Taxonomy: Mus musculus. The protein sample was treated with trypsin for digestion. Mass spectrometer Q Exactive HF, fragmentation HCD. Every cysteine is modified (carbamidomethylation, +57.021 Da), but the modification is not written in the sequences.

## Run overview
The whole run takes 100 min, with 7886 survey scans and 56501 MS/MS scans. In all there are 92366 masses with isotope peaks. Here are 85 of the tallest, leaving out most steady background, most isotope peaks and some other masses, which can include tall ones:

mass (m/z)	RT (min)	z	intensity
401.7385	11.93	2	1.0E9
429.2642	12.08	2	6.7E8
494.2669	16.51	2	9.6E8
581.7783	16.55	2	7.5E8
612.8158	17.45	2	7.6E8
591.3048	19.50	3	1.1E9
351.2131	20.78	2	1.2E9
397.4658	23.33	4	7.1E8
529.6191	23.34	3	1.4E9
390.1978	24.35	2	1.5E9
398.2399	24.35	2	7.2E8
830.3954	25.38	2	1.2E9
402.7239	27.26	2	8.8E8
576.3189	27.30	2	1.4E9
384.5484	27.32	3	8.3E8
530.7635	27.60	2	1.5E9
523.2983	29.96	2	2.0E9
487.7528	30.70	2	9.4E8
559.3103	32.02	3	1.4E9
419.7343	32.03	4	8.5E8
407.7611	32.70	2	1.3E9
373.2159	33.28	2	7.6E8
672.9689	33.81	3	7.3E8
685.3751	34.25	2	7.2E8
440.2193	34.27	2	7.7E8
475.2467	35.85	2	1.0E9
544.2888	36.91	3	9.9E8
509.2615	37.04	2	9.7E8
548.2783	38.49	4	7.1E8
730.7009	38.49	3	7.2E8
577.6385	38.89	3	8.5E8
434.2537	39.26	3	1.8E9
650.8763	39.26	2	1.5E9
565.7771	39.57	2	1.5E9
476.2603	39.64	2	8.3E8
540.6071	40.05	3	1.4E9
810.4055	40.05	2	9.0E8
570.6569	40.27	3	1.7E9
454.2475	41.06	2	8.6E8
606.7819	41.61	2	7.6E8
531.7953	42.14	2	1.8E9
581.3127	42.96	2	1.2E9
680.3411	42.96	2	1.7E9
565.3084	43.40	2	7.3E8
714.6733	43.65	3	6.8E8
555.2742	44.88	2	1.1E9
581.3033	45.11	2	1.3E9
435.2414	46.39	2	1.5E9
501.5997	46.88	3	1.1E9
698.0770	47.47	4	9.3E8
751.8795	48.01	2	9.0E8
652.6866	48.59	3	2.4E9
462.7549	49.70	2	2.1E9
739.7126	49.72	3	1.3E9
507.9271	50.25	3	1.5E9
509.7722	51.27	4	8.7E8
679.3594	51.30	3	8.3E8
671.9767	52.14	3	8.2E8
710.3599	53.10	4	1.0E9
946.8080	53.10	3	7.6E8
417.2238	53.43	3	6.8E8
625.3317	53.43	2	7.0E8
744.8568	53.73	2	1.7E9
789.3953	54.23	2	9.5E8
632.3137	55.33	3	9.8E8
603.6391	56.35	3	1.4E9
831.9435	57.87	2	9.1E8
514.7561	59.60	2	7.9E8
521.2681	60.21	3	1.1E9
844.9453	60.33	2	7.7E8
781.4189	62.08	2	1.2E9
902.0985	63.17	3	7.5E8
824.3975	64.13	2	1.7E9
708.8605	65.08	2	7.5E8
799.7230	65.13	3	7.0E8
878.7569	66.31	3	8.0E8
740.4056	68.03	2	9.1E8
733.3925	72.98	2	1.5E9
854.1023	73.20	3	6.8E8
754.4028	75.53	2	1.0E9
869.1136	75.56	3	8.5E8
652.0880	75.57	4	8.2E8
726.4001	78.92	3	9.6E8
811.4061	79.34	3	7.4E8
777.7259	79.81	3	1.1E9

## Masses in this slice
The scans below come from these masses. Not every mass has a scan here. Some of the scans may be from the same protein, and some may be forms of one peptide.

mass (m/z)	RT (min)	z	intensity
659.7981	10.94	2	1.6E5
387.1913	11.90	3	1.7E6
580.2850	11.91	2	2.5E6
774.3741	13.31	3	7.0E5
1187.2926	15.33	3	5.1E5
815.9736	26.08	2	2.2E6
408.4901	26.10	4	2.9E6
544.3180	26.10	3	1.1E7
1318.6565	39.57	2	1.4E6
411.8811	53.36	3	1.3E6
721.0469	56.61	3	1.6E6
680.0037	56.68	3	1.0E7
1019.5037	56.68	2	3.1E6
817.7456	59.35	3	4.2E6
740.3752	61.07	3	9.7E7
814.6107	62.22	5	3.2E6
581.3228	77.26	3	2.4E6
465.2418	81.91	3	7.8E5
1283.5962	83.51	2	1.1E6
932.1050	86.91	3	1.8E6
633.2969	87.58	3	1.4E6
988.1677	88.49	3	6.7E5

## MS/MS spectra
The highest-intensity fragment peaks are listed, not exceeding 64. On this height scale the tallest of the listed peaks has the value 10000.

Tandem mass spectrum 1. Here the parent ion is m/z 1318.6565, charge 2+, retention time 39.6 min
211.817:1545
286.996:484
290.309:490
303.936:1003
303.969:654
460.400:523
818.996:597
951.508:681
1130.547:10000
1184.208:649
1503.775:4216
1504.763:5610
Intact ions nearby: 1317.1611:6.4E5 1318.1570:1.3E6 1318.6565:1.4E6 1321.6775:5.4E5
ID: no confident match

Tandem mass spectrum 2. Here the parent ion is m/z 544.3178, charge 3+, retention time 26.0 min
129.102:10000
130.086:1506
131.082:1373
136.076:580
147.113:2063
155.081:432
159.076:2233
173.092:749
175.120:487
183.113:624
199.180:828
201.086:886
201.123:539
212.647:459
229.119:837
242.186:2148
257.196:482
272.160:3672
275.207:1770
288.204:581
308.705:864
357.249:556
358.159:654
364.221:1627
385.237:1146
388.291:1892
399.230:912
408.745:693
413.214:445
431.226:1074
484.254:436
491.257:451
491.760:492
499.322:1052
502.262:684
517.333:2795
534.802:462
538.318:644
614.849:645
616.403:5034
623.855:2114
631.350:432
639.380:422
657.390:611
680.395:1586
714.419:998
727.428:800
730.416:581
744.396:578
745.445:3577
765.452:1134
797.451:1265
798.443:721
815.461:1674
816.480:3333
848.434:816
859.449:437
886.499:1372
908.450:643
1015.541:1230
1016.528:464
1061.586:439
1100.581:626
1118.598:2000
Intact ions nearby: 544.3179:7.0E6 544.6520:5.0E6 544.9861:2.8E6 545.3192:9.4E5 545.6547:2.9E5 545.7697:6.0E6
ID: TGLIKGSGTAEVELKK, probability 99%
Source protein: Pyruvate kinase PKM (Pkm, P52480)
Annotated peaks: y1-H2O+ 129.10, y5+ 616.40, b3+ 272.16, y6+ 745.45, y7+ 816.48, y4+ 517.33, b2+ 159.08, internal-IK 242.19, y12++ 623.86, y1+ 147.11, y11+ 1118.60, y3+ 388.29, y2+ 275.21, b9+ 815.46, y6-H2O++ 364.22, y13++ 680.40, y1-NH3+ 130.09, a2+ 131.08, b10+ 886.50, b9-H2O+ 797.45, b11+ 1015.54, y15++ 765.45, y4-H2O+ 499.32, b8+ 714.42, b9-H2O++ 399.23, internal-AE 201.09, y5++ 308.71, internal-EV 229.12, y6-H2O+ 727.43, internal-TA 173.09, b9-NH3+ 798.44, y7++ 408.75, internal-EVE 358.16, y12-H2O++ 614.85, precursor-H2O+++ 538.32, b7+ 657.39, internal-EV-CO 201.12, y2-H2O+ 257.20, y10+ 1061.59, internal-TA-H2O 155.08, b7-H2O+ 639.38

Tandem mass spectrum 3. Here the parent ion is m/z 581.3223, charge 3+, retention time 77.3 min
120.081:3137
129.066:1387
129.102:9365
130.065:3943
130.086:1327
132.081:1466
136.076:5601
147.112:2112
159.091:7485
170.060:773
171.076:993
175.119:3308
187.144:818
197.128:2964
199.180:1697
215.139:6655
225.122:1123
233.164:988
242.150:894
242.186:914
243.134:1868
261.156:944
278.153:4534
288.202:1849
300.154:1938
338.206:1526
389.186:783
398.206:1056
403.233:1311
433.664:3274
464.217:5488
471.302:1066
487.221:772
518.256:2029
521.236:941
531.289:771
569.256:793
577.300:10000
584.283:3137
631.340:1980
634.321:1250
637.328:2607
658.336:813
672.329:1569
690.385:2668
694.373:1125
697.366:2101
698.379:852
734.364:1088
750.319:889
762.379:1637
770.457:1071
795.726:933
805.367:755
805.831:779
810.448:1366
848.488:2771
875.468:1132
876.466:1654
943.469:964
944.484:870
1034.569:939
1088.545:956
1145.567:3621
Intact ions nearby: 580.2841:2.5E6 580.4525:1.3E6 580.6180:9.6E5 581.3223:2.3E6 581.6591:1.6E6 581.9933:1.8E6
ID: EILLKGPDWILGEMK, probability 99%
Source protein: NADH dehydrogenase [ubiquinone] flavoprotein 1, mitochondrial (Ndufv1, Q91YT0)
Annotated peaks: y5+ 577.30, y1-H2O+ 129.10, Imm-W 159.09, a2+ 215.14, y4+ 464.22, y2+ 278.15, y10+ 1145.57, b8-H2O+ 848.49, y6+ 690.39, y11++ 637.33, y1+ 147.11, internal-LGE 300.15, b2+ 243.13, y7+ 876.47, b3-H2O+ 338.21, y1-NH3+ 130.09, b2-H2O+ 225.12, internal-KGPD 398.21, y9+ 1088.55, b9-H2O+ 1034.57, internal-LK 242.19, y3-H2O+ 389.19

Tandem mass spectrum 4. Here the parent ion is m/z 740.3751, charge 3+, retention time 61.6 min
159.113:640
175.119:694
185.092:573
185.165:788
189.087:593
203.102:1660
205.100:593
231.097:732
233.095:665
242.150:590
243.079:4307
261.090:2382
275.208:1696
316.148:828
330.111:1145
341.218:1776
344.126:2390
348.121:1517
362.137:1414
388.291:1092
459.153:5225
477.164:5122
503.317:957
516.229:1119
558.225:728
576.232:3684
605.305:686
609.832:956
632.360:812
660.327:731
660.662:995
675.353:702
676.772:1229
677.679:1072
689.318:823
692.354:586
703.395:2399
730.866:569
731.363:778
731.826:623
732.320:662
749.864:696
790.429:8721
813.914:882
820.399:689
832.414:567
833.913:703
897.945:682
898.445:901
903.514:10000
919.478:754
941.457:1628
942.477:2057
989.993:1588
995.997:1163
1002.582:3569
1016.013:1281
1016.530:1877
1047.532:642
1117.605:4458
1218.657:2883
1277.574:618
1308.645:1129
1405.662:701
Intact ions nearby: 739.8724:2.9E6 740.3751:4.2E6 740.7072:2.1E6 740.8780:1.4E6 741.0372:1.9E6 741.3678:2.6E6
ID: TSFGSLKDEDRIFTNLYGR, probability 90%
Source protein: NADH dehydrogenase [ubiquinone] flavoprotein 1, mitochondrial (Ndufv1, Q91YT0)
Annotated peaks: y16++ 942.48, y17++ 1016.01, y17+++ 677.68, y13++ 813.91, y12++ 749.86, y1+ 175.12, y5-NH3+ 605.31, b2+ 189.09, y11++ 692.35

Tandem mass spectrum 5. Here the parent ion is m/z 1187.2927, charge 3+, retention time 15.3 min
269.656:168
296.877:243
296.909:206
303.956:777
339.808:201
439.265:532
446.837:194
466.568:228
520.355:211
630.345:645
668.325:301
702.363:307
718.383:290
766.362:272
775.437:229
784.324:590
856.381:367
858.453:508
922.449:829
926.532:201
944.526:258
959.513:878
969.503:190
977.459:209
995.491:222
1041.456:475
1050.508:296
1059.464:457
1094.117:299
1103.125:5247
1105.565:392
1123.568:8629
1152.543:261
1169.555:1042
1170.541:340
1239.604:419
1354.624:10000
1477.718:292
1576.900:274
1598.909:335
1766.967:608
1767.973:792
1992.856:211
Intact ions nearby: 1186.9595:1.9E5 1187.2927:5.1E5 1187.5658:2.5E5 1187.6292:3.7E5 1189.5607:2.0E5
ID: no peptide assigned

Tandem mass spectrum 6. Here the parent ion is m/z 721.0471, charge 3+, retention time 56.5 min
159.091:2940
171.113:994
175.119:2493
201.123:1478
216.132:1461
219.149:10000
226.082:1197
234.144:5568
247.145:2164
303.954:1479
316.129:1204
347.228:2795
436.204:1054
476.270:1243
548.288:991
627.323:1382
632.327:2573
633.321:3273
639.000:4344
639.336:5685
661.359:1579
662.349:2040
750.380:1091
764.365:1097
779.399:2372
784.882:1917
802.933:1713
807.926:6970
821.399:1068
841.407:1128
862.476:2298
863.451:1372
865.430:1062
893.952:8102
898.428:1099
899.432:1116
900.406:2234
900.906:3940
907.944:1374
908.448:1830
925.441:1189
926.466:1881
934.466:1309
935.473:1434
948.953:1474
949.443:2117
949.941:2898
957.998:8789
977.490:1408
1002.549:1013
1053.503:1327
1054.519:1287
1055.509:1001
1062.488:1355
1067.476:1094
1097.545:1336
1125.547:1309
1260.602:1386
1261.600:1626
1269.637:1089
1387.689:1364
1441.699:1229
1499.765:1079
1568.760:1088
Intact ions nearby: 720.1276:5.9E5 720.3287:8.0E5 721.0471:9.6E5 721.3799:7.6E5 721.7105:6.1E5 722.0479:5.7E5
ID: FVKGDARPAEIDSLWEISK, probability 99%
Source protein: NADH dehydrogenase [ubiquinone] flavoprotein 1, mitochondrial (Ndufv1, Q91YT0)
Annotated peaks: a2+ 219.15, y17++ 958.00, y16++ 893.95, y14++ 807.93, y17+++ iso1 639.34, y2+ 234.14, y17+++ 639.00, Imm-W 159.09, y3+ 347.23, y7+ 862.48, b2+ 247.15, y5+ 662.35, b16++ iso1 908.45, internal-SL 201.12, y2-H2O+ 216.13, y8+ 977.49, b16++ 907.94, y12+ 1387.69, b10-NH3+ 1054.52, y4+ 476.27, internal-WE 316.13, b16-NH3++ 899.43, b14+ 1499.77, y15++ 865.43

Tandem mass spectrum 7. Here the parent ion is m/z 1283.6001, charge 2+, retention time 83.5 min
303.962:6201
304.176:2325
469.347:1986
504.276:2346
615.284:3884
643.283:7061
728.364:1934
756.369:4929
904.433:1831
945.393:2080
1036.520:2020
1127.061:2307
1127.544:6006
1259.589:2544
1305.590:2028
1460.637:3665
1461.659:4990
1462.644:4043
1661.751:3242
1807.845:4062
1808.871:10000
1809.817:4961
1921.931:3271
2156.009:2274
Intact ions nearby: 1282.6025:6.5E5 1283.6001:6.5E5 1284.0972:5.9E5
ID: LAPNSCLPATSRQMM[Oxidation]ELSQEER with an M+2 precursor, probability 30%; else LAPNSCLPATSRQM[Oxidation]MELSQEER with an M+2 precursor, probability 25%
Source protein: F-box only protein 40 (Fbxo40, P62932), if the peptide is right
Annotated peaks for the first candidate: b6+ 643.28, b7+ 756.37, y16+ 1921.93

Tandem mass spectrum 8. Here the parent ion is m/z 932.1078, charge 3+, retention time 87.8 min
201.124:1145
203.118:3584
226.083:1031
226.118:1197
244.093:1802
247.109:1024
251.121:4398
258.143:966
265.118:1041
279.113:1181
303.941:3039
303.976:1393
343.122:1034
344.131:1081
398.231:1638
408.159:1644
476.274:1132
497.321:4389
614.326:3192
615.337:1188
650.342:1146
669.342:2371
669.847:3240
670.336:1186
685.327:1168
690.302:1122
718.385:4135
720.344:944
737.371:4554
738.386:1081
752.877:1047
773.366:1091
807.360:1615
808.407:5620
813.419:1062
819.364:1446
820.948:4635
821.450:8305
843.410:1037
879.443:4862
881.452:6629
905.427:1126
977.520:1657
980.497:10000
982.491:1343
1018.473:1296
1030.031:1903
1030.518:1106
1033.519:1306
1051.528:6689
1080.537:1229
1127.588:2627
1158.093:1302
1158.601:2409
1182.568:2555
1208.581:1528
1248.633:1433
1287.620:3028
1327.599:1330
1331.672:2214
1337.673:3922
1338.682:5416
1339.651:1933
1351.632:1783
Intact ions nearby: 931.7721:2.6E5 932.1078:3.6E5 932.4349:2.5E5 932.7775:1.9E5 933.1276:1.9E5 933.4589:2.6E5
ID: unknown

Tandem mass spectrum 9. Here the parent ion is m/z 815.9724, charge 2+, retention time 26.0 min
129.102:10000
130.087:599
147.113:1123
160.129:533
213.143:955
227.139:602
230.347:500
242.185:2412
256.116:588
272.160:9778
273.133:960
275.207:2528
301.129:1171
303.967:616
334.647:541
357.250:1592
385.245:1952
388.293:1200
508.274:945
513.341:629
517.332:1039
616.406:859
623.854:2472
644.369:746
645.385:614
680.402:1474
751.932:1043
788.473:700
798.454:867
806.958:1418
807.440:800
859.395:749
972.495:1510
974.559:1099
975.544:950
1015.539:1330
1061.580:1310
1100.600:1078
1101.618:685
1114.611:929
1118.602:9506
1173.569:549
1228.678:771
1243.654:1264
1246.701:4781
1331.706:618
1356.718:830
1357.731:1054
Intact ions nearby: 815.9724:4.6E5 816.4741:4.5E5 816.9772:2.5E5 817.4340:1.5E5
Same neutral mass as scan 2, at another charge and at about the same time. Shared peaks include scan 2's y2+, y3+, y4+, y5+, y10+, y11+, y12++ and y13++.
ID: TGLIKGSGTAEVELKK, probability 99%
Source protein: Pyruvate kinase PKM (Pkm, P52480)
Annotated peaks: y1-H2O+ 129.10, b3+ 272.16, y11+ 1118.60, y12+ 1246.70, y2+ 275.21, y12++ 623.85, internal-IK 242.19, b4+ 385.25, a4+ 357.25, y13++ 680.40, precursor-H2O++ 806.96, b11+ 1015.54, y10+ 1061.58, b13+ 1243.65, y3+ 388.29, y1+ 147.11, y9+ 974.56, y11-H2O+ 1100.60, b14+ iso1 1357.73, y4+ 517.33, b11++ 508.27, b12+ 1114.61, y5+ 616.41, b14+ 1356.72, y12-H2O+ 1228.68, b5+ 513.34, y1-NH3+ 130.09

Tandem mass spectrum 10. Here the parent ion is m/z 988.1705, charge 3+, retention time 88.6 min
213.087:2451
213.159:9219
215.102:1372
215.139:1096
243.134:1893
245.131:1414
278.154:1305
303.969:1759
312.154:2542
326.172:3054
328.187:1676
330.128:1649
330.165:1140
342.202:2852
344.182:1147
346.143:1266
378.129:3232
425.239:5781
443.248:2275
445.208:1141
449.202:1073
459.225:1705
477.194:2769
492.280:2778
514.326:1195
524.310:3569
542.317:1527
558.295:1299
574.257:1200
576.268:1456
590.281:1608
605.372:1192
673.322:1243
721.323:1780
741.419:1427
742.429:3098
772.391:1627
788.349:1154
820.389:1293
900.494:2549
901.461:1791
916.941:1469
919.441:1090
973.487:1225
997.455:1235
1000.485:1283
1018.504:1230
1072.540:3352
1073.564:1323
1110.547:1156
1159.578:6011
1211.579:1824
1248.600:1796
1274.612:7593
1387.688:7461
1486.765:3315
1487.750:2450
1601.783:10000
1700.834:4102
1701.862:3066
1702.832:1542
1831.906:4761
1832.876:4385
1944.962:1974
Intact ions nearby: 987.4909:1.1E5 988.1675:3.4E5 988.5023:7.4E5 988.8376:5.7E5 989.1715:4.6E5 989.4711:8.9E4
ID: VLETVFDDVIMVDVLDSGDSAHLTLMK, probability 90%
Source protein: Glycogenin-1 (Gyg1, Q9R062)
Annotated peaks: y15+ 1601.78, b2+ 213.16, y12+ 1274.61, y13+ 1387.69, y11+ 1159.58, b4-H2O+ 425.24, y17+ 1831.91, y16+ 1700.83, b5-H2O+ 524.31, y10+ 1072.54, y14+ 1486.77, internal-FDD 378.13, y6+ 742.43, internal-LET-H2O 326.17, b3+ 342.20, y4+ 492.28, internal-VFDD 477.19, y8+ 900.49, internal-ETV-H2O 312.15, b4+ 443.25, y18+ 1944.96, internal-LE 243.13, internal-DVIM 459.23, internal-DVI 328.19, internal-DDV 330.13, b5+ 542.32, internal-IM 245.13, internal-DV 215.10, y2+ 278.15, b9-H2O+ 1000.49, internal-MVD 346.14, b9+ 1018.50, a5+ 514.33, y5+ 605.37, internal-LET 344.18, internal-MVDV 445.21, internal-ETV 330.17, internal-LT 215.14, b8+ 919.44

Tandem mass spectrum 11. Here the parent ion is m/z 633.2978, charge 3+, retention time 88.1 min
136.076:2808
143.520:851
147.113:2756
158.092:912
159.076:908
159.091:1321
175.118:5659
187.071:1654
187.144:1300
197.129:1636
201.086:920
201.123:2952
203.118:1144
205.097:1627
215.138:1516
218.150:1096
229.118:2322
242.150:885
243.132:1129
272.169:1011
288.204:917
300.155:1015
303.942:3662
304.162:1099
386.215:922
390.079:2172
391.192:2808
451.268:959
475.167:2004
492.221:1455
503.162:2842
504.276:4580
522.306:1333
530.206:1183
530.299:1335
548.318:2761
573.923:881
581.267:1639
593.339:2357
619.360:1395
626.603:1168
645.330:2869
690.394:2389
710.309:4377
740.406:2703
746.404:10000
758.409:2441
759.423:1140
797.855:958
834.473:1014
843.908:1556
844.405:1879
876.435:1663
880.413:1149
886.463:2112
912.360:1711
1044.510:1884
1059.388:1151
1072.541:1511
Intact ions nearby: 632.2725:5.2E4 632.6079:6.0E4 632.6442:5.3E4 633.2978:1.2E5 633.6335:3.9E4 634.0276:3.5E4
ID: FGVEQDVDM[Oxidation]VFASFIR, carrying a sodium ion in place of a proton (+21.982 Da) at an undetermined site, probability 90%
Source protein: Pyruvate kinase PKM (Pkm, P52480)
Annotated peaks: y1+ 175.12, y6+ 740.41, y5+ 593.34, b8+ 912.36, b2+ 205.10, y4+ 522.31, b9+ 1059.39, b3+ 304.16, y13++ 797.86, y2+ 288.20, y1-NH3+ 158.09

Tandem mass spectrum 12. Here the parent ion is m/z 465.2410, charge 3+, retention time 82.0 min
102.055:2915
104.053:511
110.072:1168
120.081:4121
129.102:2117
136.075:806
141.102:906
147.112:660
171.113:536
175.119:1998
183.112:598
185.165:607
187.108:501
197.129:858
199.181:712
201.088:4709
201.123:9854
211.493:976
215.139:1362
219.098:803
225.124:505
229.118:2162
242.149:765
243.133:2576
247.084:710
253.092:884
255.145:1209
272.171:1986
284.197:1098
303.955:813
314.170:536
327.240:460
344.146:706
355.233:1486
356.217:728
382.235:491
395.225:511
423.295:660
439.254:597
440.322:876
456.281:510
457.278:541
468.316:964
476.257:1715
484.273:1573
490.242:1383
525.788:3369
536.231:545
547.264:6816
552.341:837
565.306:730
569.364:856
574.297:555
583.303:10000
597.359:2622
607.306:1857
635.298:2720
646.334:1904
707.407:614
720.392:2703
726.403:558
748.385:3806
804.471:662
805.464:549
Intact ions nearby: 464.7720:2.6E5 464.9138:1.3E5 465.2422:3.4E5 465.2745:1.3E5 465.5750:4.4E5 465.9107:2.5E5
ID: no confident match

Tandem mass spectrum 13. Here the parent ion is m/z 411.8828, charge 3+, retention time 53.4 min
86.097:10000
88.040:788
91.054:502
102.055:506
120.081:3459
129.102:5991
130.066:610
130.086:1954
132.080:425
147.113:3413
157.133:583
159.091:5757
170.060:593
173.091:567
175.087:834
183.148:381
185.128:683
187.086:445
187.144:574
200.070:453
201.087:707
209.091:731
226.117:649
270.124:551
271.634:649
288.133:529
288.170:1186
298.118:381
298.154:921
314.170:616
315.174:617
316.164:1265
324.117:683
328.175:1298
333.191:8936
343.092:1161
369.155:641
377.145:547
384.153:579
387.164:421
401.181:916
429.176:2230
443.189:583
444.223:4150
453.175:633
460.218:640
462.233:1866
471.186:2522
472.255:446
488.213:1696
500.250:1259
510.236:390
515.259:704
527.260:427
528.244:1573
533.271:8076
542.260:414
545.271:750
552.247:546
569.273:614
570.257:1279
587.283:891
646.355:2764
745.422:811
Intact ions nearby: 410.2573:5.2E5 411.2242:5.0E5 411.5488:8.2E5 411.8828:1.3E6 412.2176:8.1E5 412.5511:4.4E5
ID: ESRN[Deamidated]VLAESAR with an M+1 precursor, probability 90%
Source protein: Glutamine amidotransferase-like class 1 domain-containing protein 3, mitochondrial (Gatd3, Q9D172)
Annotated peaks: Imm-L/I 86.10, y3+ 333.19, y5+ 533.27, y4-H2O+ 444.22, y6+ 646.36, b4-NH3+ 471.19, y4+ 462.23, b4+ 488.21, b5-NH3+ 570.26, y3-NH3+ 316.16, b5+ 587.28, y7+ 745.42, internal-AE 201.09, y5-H2O+ 515.26, internal-LA 185.13, a4+ 460.22, internal-LAE 314.17, b5-H2O+ 569.27, internal-LA-CO 157.13, internal-AE-CO 173.09, a1+ 102.06

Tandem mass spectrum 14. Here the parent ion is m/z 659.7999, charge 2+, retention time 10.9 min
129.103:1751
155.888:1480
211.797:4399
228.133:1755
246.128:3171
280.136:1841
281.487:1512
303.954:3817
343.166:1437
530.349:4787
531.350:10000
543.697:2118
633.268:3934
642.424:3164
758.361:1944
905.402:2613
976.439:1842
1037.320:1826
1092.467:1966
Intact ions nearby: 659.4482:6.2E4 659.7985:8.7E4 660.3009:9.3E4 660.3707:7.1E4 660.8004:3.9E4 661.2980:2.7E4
ID: INDAM[Oxidation]NMGHTAK, probability 80%; else INDAMNM[Oxidation]GHTAK, probability 10%
Source protein: Ubiquinone biosynthesis protein COQ9, mitochondrial (Coq9, Q8K1Z0)
Annotated peaks for the first candidate: y8+ 905.40, y7+ 758.36, y9+ 976.44, b2+ 228.13, y1-H2O+ 129.10, b3+ 343.17

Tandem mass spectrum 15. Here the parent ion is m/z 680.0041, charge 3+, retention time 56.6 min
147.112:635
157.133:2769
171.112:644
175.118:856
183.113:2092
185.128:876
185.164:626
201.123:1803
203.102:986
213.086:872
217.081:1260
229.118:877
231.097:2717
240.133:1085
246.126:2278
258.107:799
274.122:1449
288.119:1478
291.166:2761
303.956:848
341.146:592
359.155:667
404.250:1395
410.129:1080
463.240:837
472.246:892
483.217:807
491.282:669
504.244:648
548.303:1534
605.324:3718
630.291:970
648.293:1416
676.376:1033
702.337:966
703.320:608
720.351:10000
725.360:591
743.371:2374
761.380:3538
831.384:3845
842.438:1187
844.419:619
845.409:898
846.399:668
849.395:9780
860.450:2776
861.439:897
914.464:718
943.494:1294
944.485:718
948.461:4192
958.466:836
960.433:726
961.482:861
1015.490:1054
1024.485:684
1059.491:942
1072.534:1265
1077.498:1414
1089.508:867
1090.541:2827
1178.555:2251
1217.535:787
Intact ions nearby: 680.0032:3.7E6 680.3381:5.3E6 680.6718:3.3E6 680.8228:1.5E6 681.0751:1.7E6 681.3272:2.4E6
ID: EKGADFLVTEVEN[Deamidated]GGSLGSK, probability 99%
Source protein: Pyruvate kinase PKM (Pkm, P52480)
Annotated peaks: y8+ 720.35, y9+ 849.40, y10+ 948.46, y9-H2O+ 831.38, y7+ 605.32, b7+ 761.38, b10+ 1090.54, b8+ 860.45, y3+ 291.17, internal-TE 231.10, b7-H2O+ 743.37, y12+ 1178.56, internal-VT-H2O 183.11, internal-VT 201.12, y6+ 548.30, b6+ 648.29, y11+ 1077.50, y4+ 404.25, b9-H2O+ 943.49, b10-H2O+ 1072.53, b8-H2O+ 842.44, b2-H2O+ 240.13, internal-TE-CO 203.10, b6-H2O+ 630.29, y8-H2O+ 702.34, y11-H2O+ 1059.49, b9-H2O++ 472.25, internal-EV 229.12, internal-TE-H2O 213.09, b5-H2O+ 483.22, y5+ 491.28, internal-LG 171.11, y1+ 147.11, y8-NH3+ 703.32

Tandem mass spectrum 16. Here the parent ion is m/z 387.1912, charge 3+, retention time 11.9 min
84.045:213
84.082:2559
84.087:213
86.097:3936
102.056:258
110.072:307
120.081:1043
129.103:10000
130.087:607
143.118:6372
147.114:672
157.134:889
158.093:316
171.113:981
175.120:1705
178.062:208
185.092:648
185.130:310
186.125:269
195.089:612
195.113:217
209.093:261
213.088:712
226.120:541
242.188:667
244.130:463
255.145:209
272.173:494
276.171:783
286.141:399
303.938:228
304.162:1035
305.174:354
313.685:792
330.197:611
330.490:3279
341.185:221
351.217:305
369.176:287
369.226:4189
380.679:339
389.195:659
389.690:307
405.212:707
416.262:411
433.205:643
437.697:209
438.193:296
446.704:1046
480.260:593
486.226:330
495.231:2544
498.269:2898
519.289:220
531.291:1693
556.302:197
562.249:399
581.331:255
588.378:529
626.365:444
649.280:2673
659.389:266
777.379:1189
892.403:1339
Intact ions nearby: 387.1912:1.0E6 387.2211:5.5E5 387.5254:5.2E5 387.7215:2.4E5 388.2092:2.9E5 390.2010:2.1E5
ID: GLPDKSEEER, probability 99%
Source protein: Voltage-dependent L-type calcium channel subunit alpha-1S (Cacna1s, Q02789)
Annotated peaks: a2+ 143.12, Imm-L/I 86.10, y8+++ 330.49, y5+ 649.28, Imm-K-NH3 84.08, y8++ 495.23, y1+ 175.12, y7+ 892.40, y6+ 777.38, y7++ 446.70, y2+ 304.16, b2+ 171.11, y6++ 389.20, y3+ 433.21, y4+ 562.25, y6-NH3++ 380.68, y8-H2O++ 486.23, y1-NH3+ 158.09, y7-NH3++ 438.19, Imm-E 102.06, internal-PDK 341.19, Imm-E-H2O 84.05, y7-H2O++ 437.70

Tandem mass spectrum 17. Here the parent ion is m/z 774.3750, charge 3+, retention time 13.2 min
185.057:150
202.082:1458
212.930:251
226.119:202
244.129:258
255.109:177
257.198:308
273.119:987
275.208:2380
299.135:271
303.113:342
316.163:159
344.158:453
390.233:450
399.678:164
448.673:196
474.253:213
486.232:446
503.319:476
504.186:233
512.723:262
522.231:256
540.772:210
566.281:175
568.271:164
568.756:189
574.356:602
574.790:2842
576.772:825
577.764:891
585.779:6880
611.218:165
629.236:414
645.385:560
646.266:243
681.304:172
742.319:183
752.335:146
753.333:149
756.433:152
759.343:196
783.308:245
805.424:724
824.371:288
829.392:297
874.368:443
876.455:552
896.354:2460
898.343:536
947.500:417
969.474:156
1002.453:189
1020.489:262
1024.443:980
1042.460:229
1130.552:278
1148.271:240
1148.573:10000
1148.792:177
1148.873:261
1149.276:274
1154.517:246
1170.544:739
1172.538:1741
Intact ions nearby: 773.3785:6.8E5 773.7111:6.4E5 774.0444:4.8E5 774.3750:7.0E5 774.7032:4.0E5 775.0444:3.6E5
ID: unknown

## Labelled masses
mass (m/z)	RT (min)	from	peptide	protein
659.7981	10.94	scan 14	INDAM[Oxidation]NMGHTAK (site uncertain)	Coq9
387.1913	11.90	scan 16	GLPDKSEEER	Cacna1s
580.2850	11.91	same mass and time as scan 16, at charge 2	GLPDKSEEER	Cacna1s
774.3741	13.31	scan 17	unassigned	-
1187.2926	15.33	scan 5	unassigned	-
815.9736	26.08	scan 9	TGLIKGSGTAEVELKK	Pkm
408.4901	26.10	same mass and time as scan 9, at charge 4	TGLIKGSGTAEVELKK	Pkm
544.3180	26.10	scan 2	TGLIKGSGTAEVELKK	Pkm
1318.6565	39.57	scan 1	unassigned	-
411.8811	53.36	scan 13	ESRN[Deamidated]VLAESAR with an M+1 precursor	Gatd3
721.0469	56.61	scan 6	FVKGDARPAEIDSLWEISK	Ndufv1
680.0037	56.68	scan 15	EKGADFLVTEVEN[Deamidated]GGSLGSK	Pkm
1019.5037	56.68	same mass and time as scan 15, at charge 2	EKGADFLVTEVEN[Deamidated]GGSLGSK	Pkm
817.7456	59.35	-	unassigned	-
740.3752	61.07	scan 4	TSFGSLKDEDRIFTNLYGR	Ndufv1
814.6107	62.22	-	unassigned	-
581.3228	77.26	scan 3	EILLKGPDWILGEMK	Ndufv1
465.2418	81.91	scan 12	unassigned	-
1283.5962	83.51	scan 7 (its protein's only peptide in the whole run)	LAPNSCLPATSRQMM[Oxidation]ELSQEER with an M+2 precursor (only a guess)	Fbxo40, if the peptide is right (rests on one peptide)
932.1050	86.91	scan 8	unassigned	-
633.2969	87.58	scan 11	FGVEQDVDM[Oxidation]VFASFIR plus a sodium ion in place of a proton (+21.982 Da), site not determined	Pkm
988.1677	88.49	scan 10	VLETVFDDVIMVDVLDSGDSAHLTLMK	Gyg1

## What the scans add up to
- Scans 2, 9, 11 and 15: 3 peptides of Pyruvate kinase PKM (Pkm, P52480). These scans cover residues 121-136, 187-206 and 231-246 of its 531 residues.
- Scans 3, 4 and 6: 3 peptides of NADH dehydrogenase [ubiquinone] flavoprotein 1, mitochondrial (Ndufv1, Q91YT0). These scans cover residues 30-48, 67-81 and 399-417 of its 464 residues.